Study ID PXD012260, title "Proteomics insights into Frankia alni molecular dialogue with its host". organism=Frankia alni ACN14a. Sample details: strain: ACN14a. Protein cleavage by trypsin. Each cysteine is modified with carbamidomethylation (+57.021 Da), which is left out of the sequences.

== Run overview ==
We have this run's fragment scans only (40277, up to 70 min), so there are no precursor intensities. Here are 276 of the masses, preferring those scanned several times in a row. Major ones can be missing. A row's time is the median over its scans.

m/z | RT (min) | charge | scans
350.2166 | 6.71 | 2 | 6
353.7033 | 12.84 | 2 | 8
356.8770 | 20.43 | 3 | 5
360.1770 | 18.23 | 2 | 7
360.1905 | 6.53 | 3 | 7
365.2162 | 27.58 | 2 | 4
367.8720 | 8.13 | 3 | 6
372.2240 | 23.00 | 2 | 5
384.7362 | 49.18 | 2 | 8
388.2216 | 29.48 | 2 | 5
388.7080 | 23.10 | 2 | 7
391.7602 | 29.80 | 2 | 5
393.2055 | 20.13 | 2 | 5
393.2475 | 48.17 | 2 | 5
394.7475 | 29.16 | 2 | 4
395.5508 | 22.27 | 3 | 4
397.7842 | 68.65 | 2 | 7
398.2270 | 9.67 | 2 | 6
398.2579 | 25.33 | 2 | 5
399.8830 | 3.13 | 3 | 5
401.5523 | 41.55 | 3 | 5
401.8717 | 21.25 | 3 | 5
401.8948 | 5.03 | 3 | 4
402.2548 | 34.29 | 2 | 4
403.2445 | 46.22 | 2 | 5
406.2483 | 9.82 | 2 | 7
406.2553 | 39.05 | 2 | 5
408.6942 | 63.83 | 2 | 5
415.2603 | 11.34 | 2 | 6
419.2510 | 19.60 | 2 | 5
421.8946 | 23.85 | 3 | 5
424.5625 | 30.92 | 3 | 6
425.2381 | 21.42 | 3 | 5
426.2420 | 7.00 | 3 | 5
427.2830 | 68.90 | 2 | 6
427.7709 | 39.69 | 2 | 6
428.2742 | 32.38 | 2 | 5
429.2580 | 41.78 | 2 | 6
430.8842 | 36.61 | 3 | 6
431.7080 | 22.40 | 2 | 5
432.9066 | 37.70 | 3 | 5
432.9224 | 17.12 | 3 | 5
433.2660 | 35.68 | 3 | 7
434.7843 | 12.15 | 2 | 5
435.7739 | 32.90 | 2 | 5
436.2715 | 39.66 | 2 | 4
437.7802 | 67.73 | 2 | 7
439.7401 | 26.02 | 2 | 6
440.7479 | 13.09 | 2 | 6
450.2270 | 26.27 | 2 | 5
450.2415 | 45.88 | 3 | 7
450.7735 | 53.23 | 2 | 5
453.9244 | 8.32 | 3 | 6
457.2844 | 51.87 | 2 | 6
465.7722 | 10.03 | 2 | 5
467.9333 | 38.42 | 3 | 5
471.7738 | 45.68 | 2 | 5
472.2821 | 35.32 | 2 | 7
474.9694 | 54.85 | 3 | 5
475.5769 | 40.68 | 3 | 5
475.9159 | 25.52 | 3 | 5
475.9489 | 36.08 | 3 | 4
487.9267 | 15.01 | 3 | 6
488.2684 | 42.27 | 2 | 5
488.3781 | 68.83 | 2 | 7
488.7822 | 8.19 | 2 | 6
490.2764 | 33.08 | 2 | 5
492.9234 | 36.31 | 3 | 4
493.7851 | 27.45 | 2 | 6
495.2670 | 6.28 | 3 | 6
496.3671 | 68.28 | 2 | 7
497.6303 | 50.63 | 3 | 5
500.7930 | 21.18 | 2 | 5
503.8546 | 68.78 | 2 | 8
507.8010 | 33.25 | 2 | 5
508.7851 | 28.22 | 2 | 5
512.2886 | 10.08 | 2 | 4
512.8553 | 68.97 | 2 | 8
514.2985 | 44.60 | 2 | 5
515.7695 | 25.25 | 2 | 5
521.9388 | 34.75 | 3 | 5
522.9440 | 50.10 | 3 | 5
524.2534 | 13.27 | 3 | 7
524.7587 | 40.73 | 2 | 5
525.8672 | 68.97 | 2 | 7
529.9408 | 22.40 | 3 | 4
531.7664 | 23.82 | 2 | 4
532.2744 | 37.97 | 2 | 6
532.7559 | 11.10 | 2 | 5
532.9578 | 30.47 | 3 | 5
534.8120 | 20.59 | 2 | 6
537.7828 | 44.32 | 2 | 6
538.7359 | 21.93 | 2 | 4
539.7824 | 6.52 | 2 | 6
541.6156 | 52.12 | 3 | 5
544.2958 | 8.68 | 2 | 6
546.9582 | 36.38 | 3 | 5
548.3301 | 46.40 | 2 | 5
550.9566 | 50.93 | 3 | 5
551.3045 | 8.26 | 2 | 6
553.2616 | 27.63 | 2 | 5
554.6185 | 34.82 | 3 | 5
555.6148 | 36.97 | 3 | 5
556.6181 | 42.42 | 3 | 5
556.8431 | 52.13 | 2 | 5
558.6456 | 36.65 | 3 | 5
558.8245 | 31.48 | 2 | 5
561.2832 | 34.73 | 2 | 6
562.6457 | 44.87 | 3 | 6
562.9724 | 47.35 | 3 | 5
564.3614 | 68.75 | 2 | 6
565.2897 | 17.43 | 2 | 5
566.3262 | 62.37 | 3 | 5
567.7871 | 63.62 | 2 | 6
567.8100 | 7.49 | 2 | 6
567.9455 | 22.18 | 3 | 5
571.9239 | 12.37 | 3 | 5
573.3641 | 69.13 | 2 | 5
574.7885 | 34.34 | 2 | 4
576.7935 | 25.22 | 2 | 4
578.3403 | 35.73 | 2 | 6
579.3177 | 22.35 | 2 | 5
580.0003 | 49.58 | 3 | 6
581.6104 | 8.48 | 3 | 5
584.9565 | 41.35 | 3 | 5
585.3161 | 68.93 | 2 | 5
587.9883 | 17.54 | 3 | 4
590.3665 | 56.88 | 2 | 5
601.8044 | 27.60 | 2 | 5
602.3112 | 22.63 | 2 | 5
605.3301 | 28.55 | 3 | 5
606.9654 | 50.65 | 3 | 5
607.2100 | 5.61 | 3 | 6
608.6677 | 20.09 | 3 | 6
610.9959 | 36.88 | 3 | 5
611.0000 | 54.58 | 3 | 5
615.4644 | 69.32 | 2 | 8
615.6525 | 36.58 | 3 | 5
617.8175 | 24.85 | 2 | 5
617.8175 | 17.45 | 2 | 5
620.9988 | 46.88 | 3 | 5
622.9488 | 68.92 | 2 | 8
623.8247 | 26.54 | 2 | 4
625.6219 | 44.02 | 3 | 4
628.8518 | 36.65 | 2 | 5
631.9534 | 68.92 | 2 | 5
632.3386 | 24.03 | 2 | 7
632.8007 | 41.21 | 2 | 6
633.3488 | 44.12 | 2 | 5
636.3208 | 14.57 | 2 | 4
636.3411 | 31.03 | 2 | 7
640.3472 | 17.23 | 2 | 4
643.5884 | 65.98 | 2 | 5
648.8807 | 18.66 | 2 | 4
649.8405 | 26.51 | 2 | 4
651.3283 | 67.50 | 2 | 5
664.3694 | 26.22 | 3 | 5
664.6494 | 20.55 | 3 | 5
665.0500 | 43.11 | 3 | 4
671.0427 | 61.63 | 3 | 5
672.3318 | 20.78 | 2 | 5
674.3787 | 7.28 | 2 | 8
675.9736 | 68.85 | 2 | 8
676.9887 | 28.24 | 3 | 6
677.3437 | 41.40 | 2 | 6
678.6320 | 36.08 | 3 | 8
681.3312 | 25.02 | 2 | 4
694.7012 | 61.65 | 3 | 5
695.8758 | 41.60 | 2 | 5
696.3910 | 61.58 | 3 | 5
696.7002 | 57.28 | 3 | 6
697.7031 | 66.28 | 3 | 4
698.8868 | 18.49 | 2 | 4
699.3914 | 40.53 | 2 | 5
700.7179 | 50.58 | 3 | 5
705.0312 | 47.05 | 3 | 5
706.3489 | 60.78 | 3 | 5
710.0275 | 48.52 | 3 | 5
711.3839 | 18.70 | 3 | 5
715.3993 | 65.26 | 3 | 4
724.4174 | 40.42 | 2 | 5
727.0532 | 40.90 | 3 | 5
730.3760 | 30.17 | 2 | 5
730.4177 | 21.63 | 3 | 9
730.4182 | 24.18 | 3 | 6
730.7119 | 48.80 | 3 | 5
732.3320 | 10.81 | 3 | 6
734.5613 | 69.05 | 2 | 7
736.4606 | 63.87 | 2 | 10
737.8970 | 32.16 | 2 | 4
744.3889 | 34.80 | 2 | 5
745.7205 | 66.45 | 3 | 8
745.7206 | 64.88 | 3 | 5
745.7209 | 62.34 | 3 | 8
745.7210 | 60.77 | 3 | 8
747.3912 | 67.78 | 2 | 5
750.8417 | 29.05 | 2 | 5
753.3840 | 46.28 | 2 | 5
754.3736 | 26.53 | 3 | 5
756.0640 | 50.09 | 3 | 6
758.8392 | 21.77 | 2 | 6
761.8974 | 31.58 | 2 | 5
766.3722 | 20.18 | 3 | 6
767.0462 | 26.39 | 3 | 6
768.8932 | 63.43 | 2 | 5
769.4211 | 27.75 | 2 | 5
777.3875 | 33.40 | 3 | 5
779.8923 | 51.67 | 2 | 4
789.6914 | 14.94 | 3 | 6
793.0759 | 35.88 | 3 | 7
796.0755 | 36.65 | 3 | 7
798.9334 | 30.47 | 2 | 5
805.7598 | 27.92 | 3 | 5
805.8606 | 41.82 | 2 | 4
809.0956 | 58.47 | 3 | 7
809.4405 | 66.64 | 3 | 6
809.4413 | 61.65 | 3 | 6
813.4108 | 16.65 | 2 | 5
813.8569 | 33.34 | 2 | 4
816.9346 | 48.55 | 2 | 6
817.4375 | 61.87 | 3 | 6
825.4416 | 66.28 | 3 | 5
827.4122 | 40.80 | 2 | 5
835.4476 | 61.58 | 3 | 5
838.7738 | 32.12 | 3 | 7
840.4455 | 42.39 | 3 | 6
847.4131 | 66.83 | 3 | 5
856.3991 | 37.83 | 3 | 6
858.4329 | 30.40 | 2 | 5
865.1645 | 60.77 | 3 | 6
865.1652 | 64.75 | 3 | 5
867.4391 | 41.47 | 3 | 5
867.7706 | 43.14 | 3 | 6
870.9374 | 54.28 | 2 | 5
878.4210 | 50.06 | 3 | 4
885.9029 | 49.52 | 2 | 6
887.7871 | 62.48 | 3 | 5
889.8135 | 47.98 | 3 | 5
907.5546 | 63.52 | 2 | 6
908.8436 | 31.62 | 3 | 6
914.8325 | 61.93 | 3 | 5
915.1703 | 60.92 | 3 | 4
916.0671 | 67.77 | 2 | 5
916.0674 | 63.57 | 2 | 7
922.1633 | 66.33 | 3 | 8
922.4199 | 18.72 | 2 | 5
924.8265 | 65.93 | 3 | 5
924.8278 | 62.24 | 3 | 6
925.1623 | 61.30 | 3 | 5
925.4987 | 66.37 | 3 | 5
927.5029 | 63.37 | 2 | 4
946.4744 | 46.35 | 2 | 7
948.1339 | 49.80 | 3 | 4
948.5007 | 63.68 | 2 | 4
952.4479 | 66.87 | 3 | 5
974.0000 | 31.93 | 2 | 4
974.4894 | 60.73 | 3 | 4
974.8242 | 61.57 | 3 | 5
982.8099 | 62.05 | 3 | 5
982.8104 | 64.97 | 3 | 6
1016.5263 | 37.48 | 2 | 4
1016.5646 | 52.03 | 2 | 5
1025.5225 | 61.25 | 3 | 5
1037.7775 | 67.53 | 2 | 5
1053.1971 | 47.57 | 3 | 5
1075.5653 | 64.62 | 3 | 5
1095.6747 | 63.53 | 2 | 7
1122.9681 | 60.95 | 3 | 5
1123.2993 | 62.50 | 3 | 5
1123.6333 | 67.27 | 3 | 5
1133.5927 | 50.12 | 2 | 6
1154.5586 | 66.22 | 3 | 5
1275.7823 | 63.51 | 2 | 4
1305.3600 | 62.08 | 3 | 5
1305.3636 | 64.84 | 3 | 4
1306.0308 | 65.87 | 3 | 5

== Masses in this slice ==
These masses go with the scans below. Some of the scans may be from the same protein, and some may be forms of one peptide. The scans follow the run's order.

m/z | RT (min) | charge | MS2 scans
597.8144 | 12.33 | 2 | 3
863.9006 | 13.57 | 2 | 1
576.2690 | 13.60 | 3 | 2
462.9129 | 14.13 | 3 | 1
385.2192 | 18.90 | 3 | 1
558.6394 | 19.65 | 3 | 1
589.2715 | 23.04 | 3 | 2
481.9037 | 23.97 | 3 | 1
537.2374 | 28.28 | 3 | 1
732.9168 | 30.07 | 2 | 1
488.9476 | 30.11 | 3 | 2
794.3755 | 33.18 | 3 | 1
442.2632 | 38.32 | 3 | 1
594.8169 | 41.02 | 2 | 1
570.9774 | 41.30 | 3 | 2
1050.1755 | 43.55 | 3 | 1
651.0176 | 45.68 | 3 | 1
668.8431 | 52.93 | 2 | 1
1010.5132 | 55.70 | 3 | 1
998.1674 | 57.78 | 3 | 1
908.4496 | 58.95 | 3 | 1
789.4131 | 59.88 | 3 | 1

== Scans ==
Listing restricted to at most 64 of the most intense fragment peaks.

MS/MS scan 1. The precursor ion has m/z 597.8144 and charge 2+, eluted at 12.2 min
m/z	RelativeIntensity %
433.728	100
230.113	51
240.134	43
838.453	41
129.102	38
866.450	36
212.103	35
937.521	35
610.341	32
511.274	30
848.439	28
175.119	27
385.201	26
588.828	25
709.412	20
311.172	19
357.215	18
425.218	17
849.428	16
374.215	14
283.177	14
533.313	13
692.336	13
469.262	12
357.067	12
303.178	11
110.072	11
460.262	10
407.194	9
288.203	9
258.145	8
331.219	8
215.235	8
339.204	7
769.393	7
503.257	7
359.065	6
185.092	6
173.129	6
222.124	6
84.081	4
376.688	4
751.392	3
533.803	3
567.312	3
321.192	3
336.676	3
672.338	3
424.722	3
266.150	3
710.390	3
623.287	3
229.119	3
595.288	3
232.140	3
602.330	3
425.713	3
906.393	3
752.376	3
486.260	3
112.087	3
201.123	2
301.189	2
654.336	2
Ion assignments: y(1) +R = 175.12; y(2) +R = 331.22; y(3) +E = 460.26; y(5) +PD = 672.34; y(5)++ = 336.68; y(6) +P = 769.39; y(6)++ = 385.20; y(7) +P = 866.45; y(7)++ = 433.73; b(3) +GAT = 230.11; y(5)-H2O = 654.34; y(6)-NH3++ = 376.69; y(7)-H2O = 848.44; y(7)-NH3 = 849.43; y(7)-H2O++ = 424.72; y(7)-NH3++ = 425.22; b(3)-H2O = 212.10; b(4)-H2O = 311.17; b(7)-H2O = 602.33; TV-CO internal = 173.13; TV internal = 201.12; PPPD internal = 407.19; PPDER internal = 595.29; PPPDER internal = 692.34; immonium R-NH3 = 112.09
Top hit: GATVPPPDERR
Match probability: 99%
Lower-ranked matches: nothing close
Probable co-eluting peptide: EKVEVVHAAGR, 2+, precursor 597.83. Ions: y(2) = 232.14; b(2) = 258.15; y(3) = 303.18; b(3) = 357.22; y(4) = 374.22; y(5) = 511.27; y(6) = 610.34; y(7) = 709.41; y(8) = 838.45; y(9) = 937.52

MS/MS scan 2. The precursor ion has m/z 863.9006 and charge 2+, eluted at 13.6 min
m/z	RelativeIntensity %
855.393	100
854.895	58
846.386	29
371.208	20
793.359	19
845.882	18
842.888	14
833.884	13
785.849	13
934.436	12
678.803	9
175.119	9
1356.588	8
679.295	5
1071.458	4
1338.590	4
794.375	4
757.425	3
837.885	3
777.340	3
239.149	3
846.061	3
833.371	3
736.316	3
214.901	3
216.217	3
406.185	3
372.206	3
Ion assignments: y(1) +R = 175.12; y(8) = 793.36; y(10) +YD = 1071.46; y(12) +ER = 1356.59; y(12)++ = 678.80; y(13)++ +D = 736.32; b(3) +VRD = 371.21; b(7) = 934.44; y(12)-H2O = 1338.59; b(2)-NH3 = 239.15; parent-H2O++ = 854.90; parent-NH3++ = 855.39
Top hit: VRDERYDGNASAMSR
Match probability: 90%
Lower-ranked matches: nothing close

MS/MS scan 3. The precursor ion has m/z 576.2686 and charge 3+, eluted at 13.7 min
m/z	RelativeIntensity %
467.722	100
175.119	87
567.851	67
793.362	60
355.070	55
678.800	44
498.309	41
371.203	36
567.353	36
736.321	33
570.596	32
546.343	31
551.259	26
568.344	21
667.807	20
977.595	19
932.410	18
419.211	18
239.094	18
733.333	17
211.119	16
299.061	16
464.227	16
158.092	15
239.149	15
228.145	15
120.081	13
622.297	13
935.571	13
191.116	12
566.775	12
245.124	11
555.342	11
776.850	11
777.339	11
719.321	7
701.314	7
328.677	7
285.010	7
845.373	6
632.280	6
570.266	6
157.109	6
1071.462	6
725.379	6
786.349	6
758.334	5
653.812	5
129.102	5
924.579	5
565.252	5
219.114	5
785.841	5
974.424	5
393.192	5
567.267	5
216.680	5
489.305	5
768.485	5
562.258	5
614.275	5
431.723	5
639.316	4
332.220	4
Same neutral mass as scan 2, at another charge and at about the same time. Shared peaks include that scan's b(3), y(1), y(8), y(10), y(12)++ and y(13)++.
Ion assignments: y(1) +R = 175.12; y(3) +MS = 393.19; y(4) +A = 464.23; y(5) +S = 551.26; y(6) +A = 622.30; y(8) +GN = 793.36; y(10) +YD = 1071.46; y(11)++ +R = 614.28; y(12)++ +E = 678.80; y(13)++ +D = 736.32; b(3) +VRD = 371.20; b(5)++ +ER = 328.68; b(7)++ +YD = 467.72; b(12)++ = 667.81; b(13)++ +M = 733.33; b(14)++ +S = 776.85; y(1)-H2O = 157.11; y(1)-NH3 = 158.09; y(2)-NH3 = 245.12; y(7)-NH3 = 719.32; b(2)-NH3 = 239.15; b(2)-NH3++ = 120.08; b(5)-NH3 = 639.32; b(8)-NH3 = 974.42; parent-H2O+++ = 570.27; parent-NH3+++ = 570.60
Top hit: VRDERYDGNASAMSR
Match probability: 99%
Lower-ranked matches: nothing close

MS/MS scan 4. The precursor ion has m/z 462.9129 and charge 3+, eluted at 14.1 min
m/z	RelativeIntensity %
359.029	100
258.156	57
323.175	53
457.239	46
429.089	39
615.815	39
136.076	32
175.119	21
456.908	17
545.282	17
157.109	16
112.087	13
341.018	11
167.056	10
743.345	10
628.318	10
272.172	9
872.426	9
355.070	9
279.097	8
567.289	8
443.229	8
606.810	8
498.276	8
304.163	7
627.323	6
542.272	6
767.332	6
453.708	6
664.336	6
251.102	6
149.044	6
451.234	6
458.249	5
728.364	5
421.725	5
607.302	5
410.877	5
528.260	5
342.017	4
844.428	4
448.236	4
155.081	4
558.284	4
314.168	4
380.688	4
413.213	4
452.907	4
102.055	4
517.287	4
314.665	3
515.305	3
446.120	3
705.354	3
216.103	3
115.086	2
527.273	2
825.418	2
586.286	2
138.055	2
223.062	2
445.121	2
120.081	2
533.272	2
Ion assignments: y(1) +R = 175.12; y(2) +P = 272.17; y(4) +SR = 515.31; y(4)++ = 258.16; y(7)++ +PTE = 421.73; y(10)++ +GFS = 567.29; y(11)++ +P = 615.82; y(11)+++ = 410.88; b(4) = 458.25; b(5) +S = 545.28; b(8) +PTE = 872.43; b(10)++ +SR = 558.28; b(11)++ +P = 606.81; y(1)-H2O = 157.11; y(4)-NH3 = 498.28; y(5)-NH3 = 627.32; y(5)-NH3++ = 314.17; y(6)-NH3 = 728.36; y(7)-NH3 = 825.42; y(7)-NH3++ = 413.21; y(11)-NH3++ = 607.30; b(5)-H2O = 527.27; b(5)-NH3 = 528.26; a(5) = 517.29; a(8) = 844.43; parent-H2O+++ = 456.91; parent-NH3+++ = 457.24; PG internal = 155.08; immonium E = 102.06; immonium R-NH3 = 112.09; immonium F = 120.08
Top hit: RPGFSPTESRPR
Match probability: 99%
Lower-ranked matches: nothing close

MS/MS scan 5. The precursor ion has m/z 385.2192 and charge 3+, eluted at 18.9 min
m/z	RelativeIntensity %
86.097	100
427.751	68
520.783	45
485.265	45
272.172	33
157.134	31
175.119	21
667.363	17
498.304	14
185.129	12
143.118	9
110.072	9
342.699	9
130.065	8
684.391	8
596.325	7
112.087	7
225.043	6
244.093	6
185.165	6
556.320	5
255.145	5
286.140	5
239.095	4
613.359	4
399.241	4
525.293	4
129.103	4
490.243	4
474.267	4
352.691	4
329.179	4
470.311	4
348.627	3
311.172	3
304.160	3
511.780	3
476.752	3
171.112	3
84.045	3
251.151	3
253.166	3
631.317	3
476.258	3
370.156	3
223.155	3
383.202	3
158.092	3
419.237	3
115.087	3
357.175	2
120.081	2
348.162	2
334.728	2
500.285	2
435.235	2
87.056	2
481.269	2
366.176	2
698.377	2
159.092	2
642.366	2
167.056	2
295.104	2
Ion assignments: y(1) +R = 175.12; y(2) +P = 272.17; y(5) +ANR = 613.36; y(6) +A = 684.39; y(6)++ = 342.70; y(7)++ +I = 399.24; y(8)++ +G = 427.75; y(9)++ +D = 485.27; y(10)++ +A = 520.78; b(2) +LA = 185.13; b(4) +DG = 357.18; y(1)-NH3 = 158.09; y(2)-NH3 = 255.15; y(4)-NH3 = 525.29; y(5)-NH3 = 596.33; y(6)-NH3 = 667.36; y(8)-NH3++ = 419.24; y(9)-H2O++ = 476.26; y(9)-NH3++ = 476.75; y(10)-H2O++ = 511.78; b(10)-H2O++ = 481.27; a(2) = 157.13; a(4) = 329.18; GI-CO internal = 143.12; GI internal = 171.11; ADG internal = 244.09; DGI internal = 286.14; immonium L/I = 86.10; immonium N = 87.06; immonium R-NH3 = 112.09
Top hit: LADGIAANRPR
Match probability: 99%
Lower-ranked matches: nothing close

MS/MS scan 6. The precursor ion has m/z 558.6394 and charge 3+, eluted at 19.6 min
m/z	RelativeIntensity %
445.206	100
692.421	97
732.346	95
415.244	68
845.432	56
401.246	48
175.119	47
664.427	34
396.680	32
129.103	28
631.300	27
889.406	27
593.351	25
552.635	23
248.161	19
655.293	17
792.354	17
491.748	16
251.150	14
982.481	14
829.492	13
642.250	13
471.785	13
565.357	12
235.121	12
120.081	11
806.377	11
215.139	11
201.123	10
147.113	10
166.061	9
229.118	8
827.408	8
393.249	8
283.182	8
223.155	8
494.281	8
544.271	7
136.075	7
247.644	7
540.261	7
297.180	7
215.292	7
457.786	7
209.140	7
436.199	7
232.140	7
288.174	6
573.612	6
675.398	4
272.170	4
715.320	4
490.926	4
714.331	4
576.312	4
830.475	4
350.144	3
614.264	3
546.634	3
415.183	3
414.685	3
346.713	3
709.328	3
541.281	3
Ion assignments: y(1) +R = 175.12; y(4) +MTH = 544.27; y(5) +S = 631.30; y(6) +T = 732.35; y(7) +L = 845.43; y(8) +H = 982.48; y(8)++ = 491.75; y(9)++ +V = 541.28; b(4) = 494.28; b(4)++ = 247.64; b(5) +V = 593.35; b(5)++ = 297.18; b(6) +V = 692.42; b(6)++ = 346.71; b(7)++ +H = 415.24; b(8)++ +L = 471.79; y(5)-NH3 = 614.26; y(6)-H2O = 714.33; y(6)-NH3 = 715.32; b(5)-H2O++ = 288.17; b(6)-NH3 = 675.40; a(5) = 565.36; a(6) = 664.43; parent-H2O+++ = 552.64; LT internal = 215.14; LH-CO internal = 223.16; LH internal = 251.15
Top hit: RLHSVVHLTSMTHR
Match probability: 99%
Lower-ranked matches: nothing close

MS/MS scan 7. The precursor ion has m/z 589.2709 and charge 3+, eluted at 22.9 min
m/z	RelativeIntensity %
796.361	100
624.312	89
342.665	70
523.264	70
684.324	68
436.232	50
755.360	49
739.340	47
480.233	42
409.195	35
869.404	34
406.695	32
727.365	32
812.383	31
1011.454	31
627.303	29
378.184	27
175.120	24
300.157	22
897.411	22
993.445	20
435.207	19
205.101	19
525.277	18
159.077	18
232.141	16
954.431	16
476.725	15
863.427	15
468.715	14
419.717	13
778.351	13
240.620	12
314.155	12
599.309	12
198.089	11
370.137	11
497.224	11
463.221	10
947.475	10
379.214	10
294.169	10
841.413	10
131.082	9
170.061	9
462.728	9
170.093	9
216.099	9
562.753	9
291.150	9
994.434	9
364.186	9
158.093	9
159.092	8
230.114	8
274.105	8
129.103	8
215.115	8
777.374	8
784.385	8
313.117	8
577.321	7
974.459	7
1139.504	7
Ion assignments: y(1) +R = 175.12; y(2) +G = 232.14; y(3) +F = 379.21; y(4) +G = 436.23; y(5) +S = 523.26; y(6) +T = 624.31; y(7) +D = 739.34; y(8) +G = 796.36; y(9) +T = 897.41; y(10) +G = 954.43; y(11) +G = 1011.45; y(13) +GA = 1139.50; b(2) +RH = 294.17; b(3) +D = 409.20; b(3)++ = 205.10; b(4) +A = 480.23; b(4)++ = 240.62; b(5) +F = 627.30; b(5)++ = 314.16; b(6) +G = 684.32; b(6)++ = 342.67; b(7) +A = 755.36; b(7)++ = 378.18; b(8) +G = 812.38; b(8)++ = 406.70; b(9) +G = 869.40; b(9)++ = 435.21; y(1)-NH3 = 158.09; y(2)-NH3 = 215.12; y(8)-H2O = 778.35; y(10)-H2O++ = 468.72; y(11)-H2O = 993.45; y(11)-NH3 = 994.43; y(11)-H2O++ = 497.22; b(10)-H2O++ = 476.73; b(12)-H2O++ = 562.75; a(5) = 599.31; a(7) = 727.37; a(8) = 784.39; a(9) = 841.41; GT-CO internal = 131.08; GT internal = 159.08; GGT-H2O internal = 198.09; GGT internal = 216.10; TGD internal = 274.11
Top hit: RHDAFGAGGTGDTSGFGR
Match probability: 99%
Lower-ranked matches: nothing close

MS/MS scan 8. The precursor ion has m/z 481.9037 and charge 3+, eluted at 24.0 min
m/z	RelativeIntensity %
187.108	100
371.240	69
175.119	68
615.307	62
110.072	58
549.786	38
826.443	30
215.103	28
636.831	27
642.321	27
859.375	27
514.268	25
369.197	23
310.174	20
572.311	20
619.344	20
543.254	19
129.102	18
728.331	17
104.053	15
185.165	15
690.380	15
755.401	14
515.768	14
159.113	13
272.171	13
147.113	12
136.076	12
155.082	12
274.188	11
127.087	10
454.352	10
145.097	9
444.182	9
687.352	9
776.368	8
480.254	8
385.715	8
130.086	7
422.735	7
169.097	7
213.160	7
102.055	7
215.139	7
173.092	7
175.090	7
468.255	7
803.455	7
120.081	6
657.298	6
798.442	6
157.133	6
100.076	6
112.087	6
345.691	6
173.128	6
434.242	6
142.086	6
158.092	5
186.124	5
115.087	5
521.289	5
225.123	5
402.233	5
Ion assignments: y(1) +R = 175.12; y(2) +V = 274.19; y(3) +P = 371.24; y(3)++ = 186.12; y(6)++ +QRD = 385.72; y(9)++ +AGE = 514.27; y(10)++ +A = 549.79; y(11)++ +M = 615.31; b(2) +DV = 215.10; y(1)-NH3 = 158.09; y(4)-H2O = 468.26; a(2) = 187.11; immonium E = 102.06; immonium M = 104.05; immonium R-NH3 = 112.09
Top hit: DVMAAGEQRDPVR
Match probability: 99%
Lower-ranked matches: nothing close
Probable co-eluting peptide: GRDDVVLAHLGHR, 3+, precursor 482.27. Ions: y(3) = 369.20; b(4) = 444.18; b(5) = 543.25; y(5) = 619.34; b(6) = 642.32; y(6) = 690.38; b(7) = 755.40; b(8) = 826.44

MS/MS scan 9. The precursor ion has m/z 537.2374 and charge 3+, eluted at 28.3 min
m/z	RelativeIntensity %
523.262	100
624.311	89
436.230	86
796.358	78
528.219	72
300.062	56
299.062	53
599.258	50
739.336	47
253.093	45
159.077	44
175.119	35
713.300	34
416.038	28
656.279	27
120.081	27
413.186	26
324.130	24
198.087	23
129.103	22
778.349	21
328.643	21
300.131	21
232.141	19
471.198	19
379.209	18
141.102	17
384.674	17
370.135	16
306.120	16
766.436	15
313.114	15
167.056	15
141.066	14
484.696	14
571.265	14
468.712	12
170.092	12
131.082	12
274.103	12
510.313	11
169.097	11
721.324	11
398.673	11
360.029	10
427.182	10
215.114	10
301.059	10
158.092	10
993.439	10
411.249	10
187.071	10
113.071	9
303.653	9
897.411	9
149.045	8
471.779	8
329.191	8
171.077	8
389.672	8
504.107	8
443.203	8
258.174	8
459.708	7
Relative to scan 7, this peptide measures about 156.10 Da lighter. The peaks in common include scan 7's y(2), y(3), y(4), y(5), y(6), y(7), y(8) and y(9). Shifted by that mass: scan 7's b(3) to 253.09 (b(2) here), b(4) to 324.13 (b(3) here), b(5) to 471.20 (b(4) here), b(6) to 528.22 (b(5) here), b(7) to 599.26 (b(6) here).
Ion assignments: y(1) +R = 175.12; y(2) +G = 232.14; y(3) +F = 379.21; y(4) +G = 436.23; y(5) +S = 523.26; y(6) +T = 624.31; y(7) +D = 739.34; y(8) +G = 796.36; y(9) +T = 897.41; b(2) +HD = 253.09; b(3) +A = 324.13; b(4) +F = 471.20; b(5) +G = 528.22; b(6) +A = 599.26; b(6)++ = 300.13; b(7) +G = 656.28; b(7)++ = 328.64; b(8) +G = 713.30; y(1)-NH3 = 158.09; y(2)-NH3 = 215.11; y(6)-H2O++ = 303.65; y(7)-H2O = 721.32; y(8)-H2O = 778.35; y(10)-H2O++ = 468.71; y(11)-H2O = 993.44; b(3)-H2O = 306.12; b(9)-H2O++ = 398.67; b(10)-H2O++ = 427.18; b(11)-H2O++ = 484.70; a(4) = 443.20; a(6) = 571.27; GT-CO internal = 131.08; GT-H2O internal = 141.07; GT internal = 159.08; DA internal = 187.07; TGD internal = 274.10; immonium F = 120.08
Top hit: HDAFGAGGTGDTSGFGR
Match probability: 99%
Lower-ranked matches: nothing close

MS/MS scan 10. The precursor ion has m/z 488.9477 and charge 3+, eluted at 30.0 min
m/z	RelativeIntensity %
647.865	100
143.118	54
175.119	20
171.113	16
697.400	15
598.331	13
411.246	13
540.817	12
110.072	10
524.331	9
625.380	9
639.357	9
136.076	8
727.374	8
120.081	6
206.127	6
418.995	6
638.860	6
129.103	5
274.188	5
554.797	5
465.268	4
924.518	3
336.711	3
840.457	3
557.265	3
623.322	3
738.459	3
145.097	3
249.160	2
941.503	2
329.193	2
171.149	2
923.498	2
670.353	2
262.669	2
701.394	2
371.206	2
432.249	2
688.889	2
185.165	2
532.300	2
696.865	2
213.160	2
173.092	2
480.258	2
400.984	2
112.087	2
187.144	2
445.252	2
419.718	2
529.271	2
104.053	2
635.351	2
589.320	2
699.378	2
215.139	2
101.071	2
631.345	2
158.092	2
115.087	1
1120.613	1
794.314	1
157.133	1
Ion assignments: y(1) +R = 175.12; y(2) +V = 274.19; y(3) +H = 411.25; y(3)++ = 206.13; y(4) +L = 524.33; y(4)++ = 262.67; y(5) +T = 625.38; y(6) +L = 738.46; y(8) +GE = 924.52; y(9)++ +R = 540.82; y(11)++ +VD = 647.87; y(11)+++ = 432.25; y(12)++ +V = 697.40; y(12)+++ = 465.27; b(2) +AV = 171.11; b(6) = 598.33; b(7) +E = 727.37; b(8) +L = 840.46; b(9) +T = 941.50; y(1)-NH3 = 158.09; y(9)-NH3++ = 532.30; y(10)-H2O++ = 589.32; y(11)-H2O++ = 638.86; y(11)-NH3++ = 639.36; y(12)-NH3++ = 688.89; b(9)-H2O = 923.50; a(2) = 143.12; a(7) = 699.38; LT-CO internal = 187.14; LT internal = 215.14; VDR internal = 371.21; immonium H = 110.07; immonium R-NH3 = 112.09
Top hit: AVVDRGELTLHVR
Match probability: 99%
Lower-ranked matches: nothing close

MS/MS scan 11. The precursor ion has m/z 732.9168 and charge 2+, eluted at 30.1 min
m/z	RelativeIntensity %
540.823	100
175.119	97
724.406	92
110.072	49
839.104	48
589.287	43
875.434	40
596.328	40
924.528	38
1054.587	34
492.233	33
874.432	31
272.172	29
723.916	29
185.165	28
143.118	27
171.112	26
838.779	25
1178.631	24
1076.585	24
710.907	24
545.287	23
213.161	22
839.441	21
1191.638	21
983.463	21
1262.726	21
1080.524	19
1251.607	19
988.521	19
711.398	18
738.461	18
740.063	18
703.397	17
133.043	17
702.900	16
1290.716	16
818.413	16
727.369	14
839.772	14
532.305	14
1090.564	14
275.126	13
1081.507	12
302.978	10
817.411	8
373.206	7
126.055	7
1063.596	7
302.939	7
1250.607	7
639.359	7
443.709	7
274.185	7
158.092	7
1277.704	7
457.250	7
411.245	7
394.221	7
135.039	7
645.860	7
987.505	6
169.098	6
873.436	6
Same neutral mass as scan 10, at another charge and at about the same time. The peaks in common include scan 10's b(2), b(7), y(1), y(2), y(3), y(6), y(8) and y(9)++.
Ion assignments: y(1) +R = 175.12; y(2) +V = 274.19; y(3) +H = 411.25; y(6) +LTL = 738.46; y(8) +GE = 924.53; y(9)++ +R = 540.82; b(2) +AV = 171.11; b(7) = 727.37; b(10) +LTL = 1054.59; b(11) +H = 1191.64; b(11)++ = 596.33; b(12) +V = 1290.72; b(12)++ = 645.86; y(1)-NH3 = 158.09; y(3)-NH3 = 394.22; y(9)-NH3 = 1063.60; y(9)-NH3++ = 532.31; y(10)-NH3 = 1178.63; y(11)-NH3 = 1277.70; y(11)-NH3++ = 639.36; a(2) = 143.12; a(12) = 1262.73; parent-H2O++ = 723.92; parent-NH3++ = 724.41; immonium H = 110.07
Top hit: AVVDRGELTLHVR
Match probability: 99%
Lower-ranked matches: nothing close

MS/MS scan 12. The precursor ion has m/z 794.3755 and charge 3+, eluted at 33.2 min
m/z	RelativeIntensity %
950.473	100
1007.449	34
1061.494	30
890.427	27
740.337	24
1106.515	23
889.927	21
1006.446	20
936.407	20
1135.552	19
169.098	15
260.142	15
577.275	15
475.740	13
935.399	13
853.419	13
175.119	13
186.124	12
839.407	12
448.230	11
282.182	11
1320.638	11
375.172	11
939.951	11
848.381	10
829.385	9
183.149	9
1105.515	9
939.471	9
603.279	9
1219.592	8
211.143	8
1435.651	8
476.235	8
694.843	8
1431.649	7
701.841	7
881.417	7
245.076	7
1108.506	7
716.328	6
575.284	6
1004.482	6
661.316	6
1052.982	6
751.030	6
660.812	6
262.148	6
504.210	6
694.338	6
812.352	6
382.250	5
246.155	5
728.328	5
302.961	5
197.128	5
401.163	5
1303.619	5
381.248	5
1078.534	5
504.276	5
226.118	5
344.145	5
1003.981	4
Ion assignments: y(1) +R = 175.12; y(2) +S = 262.15; y(3) +W = 448.23; y(4) +E = 577.28; y(5) +Y = 740.34; y(6) +L = 853.42; y(7) +P = 950.47; y(7)++ = 475.74; y(8) +Q = 1078.53; y(9) +G = 1135.55; y(11) +GQ = 1320.64; y(11)++ = 660.81; y(12) +D = 1435.65; y(15)++ +GGK = 839.41; y(16)++ +T = 889.93; y(17)++ +V = 939.47; y(18)++ +E = 1003.98; b(2) +MK = 260.14; b(3) +D = 375.17; b(4) +E = 504.21; b(5) +V = 603.28; b(10) = 1061.49; b(14) = 1431.65; b(14)++ = 716.33; y(16)-NH3++ = 881.42; y(19)-NH3++ = 1052.98; a(5) = 575.28; PL-CO internal = 183.15; GK internal = 186.12; PL internal = 211.14; QP internal = 226.12; DE internal = 245.08; DEV internal = 344.15; y(11)++ isotope = 661.32; y(16)++ isotope = 890.43; y(18)++ isotope = 1004.48
Top hit: MKDEVTGGKDGQGQPLYEWSR
Match probability: 99%
Lower-ranked matches: nothing close

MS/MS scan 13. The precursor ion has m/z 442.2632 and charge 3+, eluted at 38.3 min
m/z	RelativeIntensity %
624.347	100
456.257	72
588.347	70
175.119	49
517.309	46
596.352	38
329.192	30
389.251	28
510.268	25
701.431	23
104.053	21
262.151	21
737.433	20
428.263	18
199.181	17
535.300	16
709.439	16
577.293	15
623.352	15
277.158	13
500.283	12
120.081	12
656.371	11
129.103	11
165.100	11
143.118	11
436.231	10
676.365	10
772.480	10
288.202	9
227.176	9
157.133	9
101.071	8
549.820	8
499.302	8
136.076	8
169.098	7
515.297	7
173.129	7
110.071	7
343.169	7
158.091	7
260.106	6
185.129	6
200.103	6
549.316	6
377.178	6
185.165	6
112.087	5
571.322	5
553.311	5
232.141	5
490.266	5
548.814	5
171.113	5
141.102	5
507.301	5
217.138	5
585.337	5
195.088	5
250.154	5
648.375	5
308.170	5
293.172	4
Ion assignments: y(1) +R = 175.12; y(2) +L = 288.20; y(3) +T = 389.25; y(4) +Q = 517.31; y(5) +A = 588.35; y(6) +L = 701.43; b(3) +REG = 343.17; b(4) +L = 456.26; b(5) +P = 553.31; b(5)++ = 277.16; b(6) +A = 624.35; b(7) +L = 737.43; y(1)-NH3 = 158.09; y(4)-H2O = 499.30; y(4)-NH3 = 500.28; y(4)-H2O++ = 250.15; y(5)-NH3 = 571.32; b(5)-H2O = 535.30; a(4) = 428.26; a(6) = 596.35; a(7) = 709.44; PA-CO internal = 141.10; GL-CO internal = 143.12; AL-CO internal = 157.13; PA internal = 169.10; GL internal = 171.11; AL internal = 185.13; AQ internal = 200.10; immonium Q = 101.07; immonium R-NH3 = 112.09
Top hit: REGLPALAQTLR
Match probability: 99%
Lower-ranked matches: nothing close

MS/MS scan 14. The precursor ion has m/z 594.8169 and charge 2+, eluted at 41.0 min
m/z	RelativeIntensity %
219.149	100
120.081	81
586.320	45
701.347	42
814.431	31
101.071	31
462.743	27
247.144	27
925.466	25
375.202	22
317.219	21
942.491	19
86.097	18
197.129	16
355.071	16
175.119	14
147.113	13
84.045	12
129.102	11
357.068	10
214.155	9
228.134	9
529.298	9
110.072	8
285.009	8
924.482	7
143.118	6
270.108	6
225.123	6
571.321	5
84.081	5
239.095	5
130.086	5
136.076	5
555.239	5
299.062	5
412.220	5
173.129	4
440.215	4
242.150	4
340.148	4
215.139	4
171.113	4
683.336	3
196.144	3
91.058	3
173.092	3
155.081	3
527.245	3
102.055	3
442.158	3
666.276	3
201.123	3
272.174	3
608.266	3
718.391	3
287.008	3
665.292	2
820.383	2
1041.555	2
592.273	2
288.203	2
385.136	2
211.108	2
Ion assignments: y(1) +K = 147.11; y(3) +GI = 317.22; y(5) +PD = 529.30; y(6) +G = 586.32; y(7) +D = 701.35; y(8) +I = 814.43; y(9) +Q = 942.49; y(10) +V = 1041.56; b(2) +FV = 247.14; b(3) +Q = 375.20; y(1)-H2O = 129.10; y(1)-NH3 = 130.09; y(7)-H2O = 683.34; y(9)-H2O = 924.48; y(9)-NH3 = 925.47; y(9)-H2O++ = 462.74; a(2) = 219.15; GI-CO internal = 143.12; GP internal = 155.08; GI internal = 171.11; QI-CO internal = 214.16; VQ internal = 228.13; QI internal = 242.15; DGP internal = 270.11; DGPD internal = 385.14; immonium Q-NH3 = 84.05; immonium K-NH3 = 84.08; immonium L/I = 86.10; immonium Q = 101.07; immonium F = 120.08
Top hit: FVQIDGPDGIK
Match probability: 99%
Lower-ranked matches: nothing close

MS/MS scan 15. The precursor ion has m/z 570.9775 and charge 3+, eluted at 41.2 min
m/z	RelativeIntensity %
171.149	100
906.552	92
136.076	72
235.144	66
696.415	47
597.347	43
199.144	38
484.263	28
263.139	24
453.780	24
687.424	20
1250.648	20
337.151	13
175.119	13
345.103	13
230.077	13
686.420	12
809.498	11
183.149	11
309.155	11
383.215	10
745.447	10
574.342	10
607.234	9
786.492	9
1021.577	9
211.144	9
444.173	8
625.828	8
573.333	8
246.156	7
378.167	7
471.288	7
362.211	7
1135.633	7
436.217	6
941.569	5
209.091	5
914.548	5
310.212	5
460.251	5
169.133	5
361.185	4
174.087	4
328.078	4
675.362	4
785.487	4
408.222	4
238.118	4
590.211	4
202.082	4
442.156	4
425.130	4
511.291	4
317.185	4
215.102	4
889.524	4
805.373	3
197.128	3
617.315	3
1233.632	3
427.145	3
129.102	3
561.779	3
Ion assignments: y(1) +R = 175.12; y(2) +A = 246.16; y(3) +H = 383.22; y(4) +T = 484.26; y(5) +L = 597.35; y(6) +V = 696.42; y(7) +I = 809.50; y(8) +P = 906.55; y(8)++ = 453.78; y(9) +D = 1021.58; y(9)++ = 511.29; y(11) +DN = 1250.65; y(11)++ = 625.83; y(12)++ +V = 675.36; b(2) +VV = 199.14; b(3) +Y = 362.21; b(7) = 805.37; y(8)-NH3 = 889.52; y(11)-NH3 = 1233.63; y(11)-NH3++ = 617.32; a(2) = 171.15; PI-CO internal = 183.15; DN-CO internal = 202.08; PI internal = 211.14; VD internal = 215.10; DN internal = 230.08; VY-CO internal = 235.14; VY internal = 263.14; PIV internal = 310.21; DND internal = 345.10; YVD internal = 378.17; DNDP internal = 442.16; VDND internal = 444.17; immonium Y = 136.08
Top hit: VVYVDNDPIVLTHAR
Match probability: 99%
Lower-ranked matches: nothing close
Probable co-eluting peptide: EPGAVILVGER, 2+, precursor 570.32. Ions: y(3) = 361.19; y(4) = 460.25; y(5) = 573.33; y(6) = 686.42; y(7) = 785.49

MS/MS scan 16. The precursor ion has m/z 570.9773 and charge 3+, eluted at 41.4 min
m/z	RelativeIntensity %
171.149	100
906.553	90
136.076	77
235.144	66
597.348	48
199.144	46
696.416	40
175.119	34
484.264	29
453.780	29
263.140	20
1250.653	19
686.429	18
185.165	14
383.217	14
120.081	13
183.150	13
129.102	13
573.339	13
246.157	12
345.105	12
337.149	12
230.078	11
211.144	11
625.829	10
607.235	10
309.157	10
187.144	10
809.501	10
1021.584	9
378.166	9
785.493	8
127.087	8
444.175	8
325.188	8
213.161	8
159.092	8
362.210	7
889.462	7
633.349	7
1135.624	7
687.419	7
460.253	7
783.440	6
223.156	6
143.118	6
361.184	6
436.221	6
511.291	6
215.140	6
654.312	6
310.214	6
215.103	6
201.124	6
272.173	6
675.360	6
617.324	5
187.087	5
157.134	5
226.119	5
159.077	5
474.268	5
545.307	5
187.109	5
The same precursor as scan 15 and at about the same time. The peaks in common include that scan's y(7), y(8), y(8)++, y(9), y(9)++, y(11), y(11)++ and y(12)++.
Ion assignments: y(1) +R = 175.12; y(2) +A = 246.16; y(3) +H = 383.22; y(4) +T = 484.26; y(5) +L = 597.35; y(6) +V = 696.42; y(7) +I = 809.50; y(8) +P = 906.55; y(8)++ = 453.78; y(9) +D = 1021.58; y(9)++ = 511.29; y(10) +N = 1135.62; y(11) +D = 1250.65; y(11)++ = 625.83; y(12)++ +V = 675.36; b(2) +VV = 199.14; b(3) +Y = 362.21; a(2) = 171.15; PI-CO internal = 183.15; IV-CO internal = 185.17; VD-CO internal = 187.11; LT-CO internal = 187.14; PI internal = 211.14; IV internal = 213.16; VD internal = 215.10; LT internal = 215.14; DN internal = 230.08; VY-CO internal = 235.14; VY internal = 263.14; PIV internal = 310.21; DND internal = 345.11; YVD internal = 378.17; VDND internal = 444.18; immonium Y = 136.08
Top hit: VVYVDNDPIVLTHAR
Match probability: 99%
Lower-ranked matches: nothing close
Probable co-eluting peptide: EPGAVILVGER, 2+, precursor 570.32. Ions: y(3) = 361.18; y(4) = 460.25; y(5) = 573.34; y(7) = 785.49

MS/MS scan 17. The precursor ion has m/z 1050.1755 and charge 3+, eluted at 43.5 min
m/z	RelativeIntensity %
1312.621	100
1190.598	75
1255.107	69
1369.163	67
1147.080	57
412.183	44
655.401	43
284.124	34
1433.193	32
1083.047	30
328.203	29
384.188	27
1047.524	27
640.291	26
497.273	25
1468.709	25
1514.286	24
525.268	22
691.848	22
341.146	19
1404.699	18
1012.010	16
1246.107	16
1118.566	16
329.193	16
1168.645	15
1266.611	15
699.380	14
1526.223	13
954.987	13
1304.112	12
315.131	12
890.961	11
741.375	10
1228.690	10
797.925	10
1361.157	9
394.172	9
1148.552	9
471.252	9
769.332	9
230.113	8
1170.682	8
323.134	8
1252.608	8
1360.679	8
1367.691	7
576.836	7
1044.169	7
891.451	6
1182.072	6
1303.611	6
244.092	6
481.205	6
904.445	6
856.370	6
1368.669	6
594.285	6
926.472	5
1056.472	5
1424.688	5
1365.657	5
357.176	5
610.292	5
Ion assignments: y(3) +PGR = 329.19; y(6) +GLR = 655.40; y(6)++ = 328.20; y(10)++ = 471.25; y(16)++ = 691.85; y(17)++ +V = 741.38; y(18)++ +L = 797.93; y(20)++ +GE = 890.96; y(21)++ +A = 926.47; y(22)++ +G = 954.99; y(23)++ +N = 1012.01; y(24)++ +A = 1047.52; y(25)++ +A = 1083.05; y(26)++ +A = 1118.57; y(27)++ +G = 1147.08; y(28)++ +S = 1190.60; y(29)++ +E = 1255.11; y(30)++ +D = 1312.62; y(31)++ +L = 1369.16; y(32)++ +A = 1404.70; y(33)++ +G = 1433.19; y(34)++ +A = 1468.71; y(35)++ +D = 1526.22; b(3) +PDA = 284.12; b(4) +G = 341.15; b(5) +A = 412.18; b(6) +L = 525.27; b(7) +D = 640.29; b(8) +E = 769.33; b(9) +S = 856.37; y(16)-NH3 = 1365.66; y(28)-NH3++ = 1182.07; y(29)-H2O++ = 1246.11; y(30)-H2O++ = 1303.61; y(30)-NH3++ = 1304.11; y(33)-NH3++ = 1424.69; b(4)-H2O = 323.13; b(5)-H2O = 394.17; a(5) = 384.19; a(6) = 497.27; parent-H2O+++ = 1044.17; DAG internal = 244.09; DAGA internal = 315.13; GALD internal = 357.18
Top hit: PDAGALDESGAAANGAGELVGGGNGVGGGDGLRPGR
Match probability: 99%
Lower-ranked matches: nothing close

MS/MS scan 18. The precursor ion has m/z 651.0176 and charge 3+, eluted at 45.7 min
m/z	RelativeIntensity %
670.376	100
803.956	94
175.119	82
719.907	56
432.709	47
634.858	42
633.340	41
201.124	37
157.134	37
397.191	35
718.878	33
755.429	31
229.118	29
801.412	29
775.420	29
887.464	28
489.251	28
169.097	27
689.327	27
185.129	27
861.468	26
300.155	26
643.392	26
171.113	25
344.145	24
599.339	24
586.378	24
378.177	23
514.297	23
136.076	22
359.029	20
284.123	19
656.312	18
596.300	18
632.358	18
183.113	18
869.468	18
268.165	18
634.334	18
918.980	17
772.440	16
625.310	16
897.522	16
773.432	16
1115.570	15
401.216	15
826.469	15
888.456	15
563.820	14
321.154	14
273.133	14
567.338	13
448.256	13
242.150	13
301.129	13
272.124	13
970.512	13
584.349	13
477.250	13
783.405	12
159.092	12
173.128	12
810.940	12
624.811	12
Ion assignments: y(1) +R = 175.12; y(5) = 586.38; y(11)++ = 563.82; y(12)++ +A = 599.34; y(13)++ +A = 634.86; y(14)++ +A = 670.38; y(15)++ +V = 719.91; y(16)++ +A = 755.43; y(17)++ +P = 803.96; y(18)++ +D = 861.47; y(19)++ +D = 918.98; b(2) +LD = 229.12; b(3) +D = 344.15; a(2) = 201.12; AVA internal = 242.15; PAV internal = 268.17; DPA internal = 284.12
Top hit: LDDPAVAAAVAASPDAALRR as its M+1 isotope
Match probability: 99%
Lower-ranked matches: nothing close

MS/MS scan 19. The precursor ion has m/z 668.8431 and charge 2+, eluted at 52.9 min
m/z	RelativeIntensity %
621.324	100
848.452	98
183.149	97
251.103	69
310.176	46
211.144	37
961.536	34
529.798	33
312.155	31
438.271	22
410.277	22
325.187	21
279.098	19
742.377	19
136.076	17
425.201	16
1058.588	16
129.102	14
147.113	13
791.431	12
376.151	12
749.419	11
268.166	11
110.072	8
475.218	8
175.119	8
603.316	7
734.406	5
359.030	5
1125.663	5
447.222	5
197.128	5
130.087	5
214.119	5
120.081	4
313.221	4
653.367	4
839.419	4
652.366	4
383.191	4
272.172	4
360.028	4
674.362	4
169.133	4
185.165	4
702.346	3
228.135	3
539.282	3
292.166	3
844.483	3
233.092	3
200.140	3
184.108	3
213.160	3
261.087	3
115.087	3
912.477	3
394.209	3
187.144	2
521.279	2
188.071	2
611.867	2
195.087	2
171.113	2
Ion assignments: y(1) +K = 147.11; y(2) +Y = 310.18; y(3) +D = 425.20; y(5) +PV = 621.32; y(6) +I = 734.41; y(7) +G = 791.43; y(8) +G = 848.45; y(9) +L = 961.54; y(10) +P = 1058.59; y(10)++ = 529.80; b(2) +DY = 279.10; b(3) +P = 376.15; b(9) = 912.48; y(1)-H2O = 129.10; y(1)-NH3 = 130.09; y(2)-H2O = 292.17; y(5)-H2O = 603.32; y(10)-NH3++ = 521.28; b(2)-H2O = 261.09; a(2) = 251.10; PV-CO internal = 169.13; LG internal = 171.11; PL-CO internal = 183.15; PV internal = 197.13; PL internal = 211.14; LGG internal = 228.14; PLG internal = 268.17; PVD internal = 312.16; PLGG internal = 325.19; PLGGI internal = 438.27; PVDY internal = 475.22; immonium Y = 136.08
Top hit: DYPLGGIPVDYK
Match probability: 99%
Lower-ranked matches: nothing close

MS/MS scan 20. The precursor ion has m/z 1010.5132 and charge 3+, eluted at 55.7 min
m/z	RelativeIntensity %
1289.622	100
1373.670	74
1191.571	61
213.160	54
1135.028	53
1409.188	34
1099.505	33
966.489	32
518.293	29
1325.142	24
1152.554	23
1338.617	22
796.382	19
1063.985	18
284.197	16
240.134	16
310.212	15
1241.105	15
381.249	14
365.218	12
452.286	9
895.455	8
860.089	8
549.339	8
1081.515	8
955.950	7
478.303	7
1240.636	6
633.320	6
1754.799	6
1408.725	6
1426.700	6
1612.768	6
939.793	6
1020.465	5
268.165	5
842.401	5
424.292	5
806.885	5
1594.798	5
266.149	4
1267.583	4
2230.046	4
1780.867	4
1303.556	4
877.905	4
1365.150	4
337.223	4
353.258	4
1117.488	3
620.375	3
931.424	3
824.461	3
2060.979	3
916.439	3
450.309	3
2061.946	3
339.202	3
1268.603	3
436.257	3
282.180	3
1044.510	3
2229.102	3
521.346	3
Ion assignments: y(4) = 518.29; y(5) +D = 633.32; y(6) +Y = 796.38; y(7) +V = 895.46; y(8) +A = 966.49; y(9) +D = 1081.52; y(10) +A = 1152.55; y(11) +D = 1267.58; y(12) +A = 1338.62; y(16) = 1754.80; y(16)++ = 877.91; y(17)++ +R = 955.95; y(18)++ +E = 1020.47; y(19)++ +S = 1063.99; y(20)++ +A = 1099.51; y(21)++ +A = 1135.03; y(22)++ +L = 1191.57; y(23)++ +V = 1241.11; y(24)++ +P = 1289.62; y(25)++ +A = 1325.14; y(26)++ +P = 1373.67; y(27)++ +A = 1409.19; y(27)+++ = 939.79; b(2) +LV = 213.16; b(3) +A = 284.20; b(4) +P = 381.25; b(5) +A = 452.29; b(6) +P = 549.34; y(26)-NH3++ = 1365.15; a(5) = 424.29; a(6) = 521.35; APA internal = 240.13; PAP internal = 266.15; VAP internal = 268.17; PVL internal = 310.21; VAPA internal = 339.20; PAPV internal = 365.22; PAPVL internal = 478.30
Top hit: LVAPAPVLAASERPFGDADADAVYDTLER
Match probability: 99%
Lower-ranked matches: nothing close

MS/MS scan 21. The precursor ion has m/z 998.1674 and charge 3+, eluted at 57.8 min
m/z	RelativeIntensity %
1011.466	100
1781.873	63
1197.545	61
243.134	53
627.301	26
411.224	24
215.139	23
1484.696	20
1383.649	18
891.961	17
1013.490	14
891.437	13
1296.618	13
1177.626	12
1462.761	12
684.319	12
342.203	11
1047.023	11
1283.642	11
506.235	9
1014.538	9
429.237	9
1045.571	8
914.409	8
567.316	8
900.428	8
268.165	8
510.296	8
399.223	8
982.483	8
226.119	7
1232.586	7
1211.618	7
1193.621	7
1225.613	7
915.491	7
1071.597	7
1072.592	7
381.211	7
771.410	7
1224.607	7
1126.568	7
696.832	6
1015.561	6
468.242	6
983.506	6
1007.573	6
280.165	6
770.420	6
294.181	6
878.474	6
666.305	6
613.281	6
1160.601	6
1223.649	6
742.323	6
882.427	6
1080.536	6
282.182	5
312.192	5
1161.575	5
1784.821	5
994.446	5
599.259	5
Ion assignments: y(4) = 627.30; y(5) +D = 742.32; y(7) +TA = 914.41; y(8) +P = 1011.47; y(8)++ = 506.24; y(9) +W = 1197.55; y(10) +V = 1296.62; y(11) +S = 1383.65; y(12) +T = 1484.70; y(15) +PSL = 1781.87; y(15)++ = 891.44; y(18)++ +PTL = 1047.02; b(2) +LE = 243.13; b(3) +V = 342.20; b(4) +S = 429.24; b(9) = 900.43; b(12) +PTL = 1211.62; y(8)-NH3 = 994.45; b(4)-H2O = 411.22; b(5)-H2O = 510.30; b(9)-H2O = 882.43; b(11)-H2O = 1080.54; b(12)-H2O = 1193.62; a(2) = 215.14; PTL-H2O internal = 294.18; PTL internal = 312.19; TLPS internal = 399.22
Top hit: LEVSVADADPTLPSLTSVWPTADWHER
Match probability: 90%
Lower-ranked matches: nothing close

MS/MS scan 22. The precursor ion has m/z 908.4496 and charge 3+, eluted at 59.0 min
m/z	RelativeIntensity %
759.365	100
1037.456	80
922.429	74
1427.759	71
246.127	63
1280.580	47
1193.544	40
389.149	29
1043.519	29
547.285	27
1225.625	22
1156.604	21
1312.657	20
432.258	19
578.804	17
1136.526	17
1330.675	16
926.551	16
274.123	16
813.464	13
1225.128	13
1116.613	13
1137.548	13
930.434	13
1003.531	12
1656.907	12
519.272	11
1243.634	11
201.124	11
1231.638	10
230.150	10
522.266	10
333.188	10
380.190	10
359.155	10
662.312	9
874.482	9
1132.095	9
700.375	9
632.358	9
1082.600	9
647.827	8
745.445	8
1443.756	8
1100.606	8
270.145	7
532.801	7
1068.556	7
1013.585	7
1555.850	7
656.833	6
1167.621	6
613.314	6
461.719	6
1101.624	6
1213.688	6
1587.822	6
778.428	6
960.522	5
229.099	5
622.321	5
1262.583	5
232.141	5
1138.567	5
Ion assignments: y(2) +GR = 232.14; y(3) +T = 333.19; y(4) +V = 432.26; y(5) +D = 547.29; y(6) +D = 662.31; y(7) +P = 759.37; y(7)++ = 380.19; y(8) +Y = 922.43; y(8)++ = 461.72; y(9) +D = 1037.46; y(10) +V = 1136.53; y(11) +G = 1193.54; y(12) +S = 1280.58; b(8) = 930.43; b(9) +L = 1043.52; b(9)++ = 522.27; b(10) +L = 1156.60; b(10)++ = 578.80; b(11) +S = 1243.63; b(11)++ = 622.32; b(12) +S = 1330.68; b(13) +L = 1443.76; b(11)-H2O = 1225.63; b(11)-H2O++ = 613.31; b(12)-H2O = 1312.66; b(12)-H2O++ = 656.83; LS internal = 201.12; SGVD internal = 359.16; PGLRFE internal = 700.38
Top hit: DDPGLRFELLSSLSGVDYPDDVTGR
Match probability: 90%
Lower-ranked matches: nothing close

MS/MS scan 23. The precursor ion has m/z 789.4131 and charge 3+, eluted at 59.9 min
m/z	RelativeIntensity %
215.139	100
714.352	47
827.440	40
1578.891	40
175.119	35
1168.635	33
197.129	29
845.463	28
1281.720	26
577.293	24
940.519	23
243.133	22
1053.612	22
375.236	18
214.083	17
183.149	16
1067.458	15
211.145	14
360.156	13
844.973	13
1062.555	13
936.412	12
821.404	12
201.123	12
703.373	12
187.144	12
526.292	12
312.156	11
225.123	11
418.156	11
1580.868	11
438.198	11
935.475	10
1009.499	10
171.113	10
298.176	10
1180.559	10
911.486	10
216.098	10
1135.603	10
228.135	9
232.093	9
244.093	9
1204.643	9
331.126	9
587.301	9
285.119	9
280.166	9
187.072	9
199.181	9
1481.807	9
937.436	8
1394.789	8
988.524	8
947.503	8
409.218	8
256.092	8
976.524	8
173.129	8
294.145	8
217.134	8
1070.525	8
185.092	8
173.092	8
Ion assignments: y(1) +R = 175.12; y(3) +LS = 375.24; y(5) +SD = 577.29; y(6) +H = 714.35; y(7) +L = 827.44; y(8) +L = 940.52; y(9) +L = 1053.61; y(10) +D = 1168.64; y(11) +L = 1281.72; y(12) +L = 1394.79; y(14) +PS = 1578.89; y(16)++ +DQ = 911.49; y(20)++ = 1062.56; b(2) +EI = 243.13; y(15)-H2O++ = 844.97; y(15)-NH3++ = 845.46; b(2)-H2O = 225.12; b(3)-H2O = 312.16; a(2) = 215.14; IS-CO internal = 173.13; PS internal = 185.09; AD internal = 187.07; IS internal = 201.12; SGS-H2O internal = 214.08; GSA internal = 216.10; SGS internal = 232.09; DQ internal = 244.09; PSL-H2O internal = 280.17; PSL internal = 298.18; GSAD internal = 331.13; PSLLD internal = 526.29
Top hit: EISGSADQPSLLDLLLHSDLSR
Match probability: 99%
Lower-ranked matches: nothing close

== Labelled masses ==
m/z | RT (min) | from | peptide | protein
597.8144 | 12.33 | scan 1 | GATVPPPDERR | nuoC
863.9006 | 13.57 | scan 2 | VRDERYDGNASAMSR | Uncharacterized protein (Q0RM21)
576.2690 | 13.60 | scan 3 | VRDERYDGNASAMSR | Uncharacterized protein (Q0RM21)
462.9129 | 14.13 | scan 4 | RPGFSPTESRPR | Uncharacterized protein (Q0RM21)
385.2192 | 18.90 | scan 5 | LADGIAANRPR | Uncharacterized protein (Q0RM21)
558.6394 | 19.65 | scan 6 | RLHSVVHLTSMTHR | nuoC
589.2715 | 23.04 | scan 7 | RHDAFGAGGTGDTSGFGR | nuoC
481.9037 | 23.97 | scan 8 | DVMAAGEQRDPVR | ATP/GTP binding protein (Q0RQ14)
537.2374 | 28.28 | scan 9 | HDAFGAGGTGDTSGFGR | nuoC
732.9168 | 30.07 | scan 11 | AVVDRGELTLHVR | nuoC
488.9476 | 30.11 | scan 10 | AVVDRGELTLHVR | nuoC
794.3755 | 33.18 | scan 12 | MKDEVTGGKDGQGQPLYEWSR | Uncharacterized protein (Q0RM21)
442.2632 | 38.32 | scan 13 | REGLPALAQTLR | nuoC
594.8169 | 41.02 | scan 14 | FVQIDGPDGIK | Uncharacterized protein (Q0RM21)
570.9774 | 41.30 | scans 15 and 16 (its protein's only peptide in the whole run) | VVYVDNDPIVLTHAR | Methyltransferase (Q0RSB6) (rests on one peptide)
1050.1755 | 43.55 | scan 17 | PDAGALDESGAAANGAGELVGGGNGVGGGDGLRPGR | nuoC
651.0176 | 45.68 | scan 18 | LDDPAVAAAVAASPDAALRR as its M+1 isotope | ATP/GTP binding protein (Q0RQ14)
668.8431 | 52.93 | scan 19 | DYPLGGIPVDYK | nuoC
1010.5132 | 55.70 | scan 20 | LVAPAPVLAASERPFGDADADAVYDTLER | nuoC
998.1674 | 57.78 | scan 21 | LEVSVADADPTLPSLTSVWPTADWHER | nuoC
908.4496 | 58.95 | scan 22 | DDPGLRFELLSSLSGVDYPDDVTGR | nuoC
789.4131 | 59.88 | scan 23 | EISGSADQPSLLDLLLHSDLSR | ATP/GTP binding protein (Q0RQ14)

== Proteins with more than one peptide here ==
- Scans 1, 6, 7, 9, 10, 11, 13, 17, 19, 20, 21 and 22: 11 peptides of NADH-quinone oxidoreductase subunit C (nuoC, Q0RRW6). These scans cover residues 4-86, 98-161, 166-192 and 225-247 of its 250 residues.
- Scans 2, 3, 4, 5, 12 and 14: 5 peptides of Uncharacterized protein (FRAAL2787, Q0RM21). These scans cover residues 1-21, 26-40, 86-96, 133-144 and 151-161 of its 194 residues.
- Scans 8, 18 and 23: 3 peptides of ATP/GTP binding protein (FRAAL1710, Q0RQ14). These scans cover residues 49-68, 134-155 and 204-216 of its 417 residues.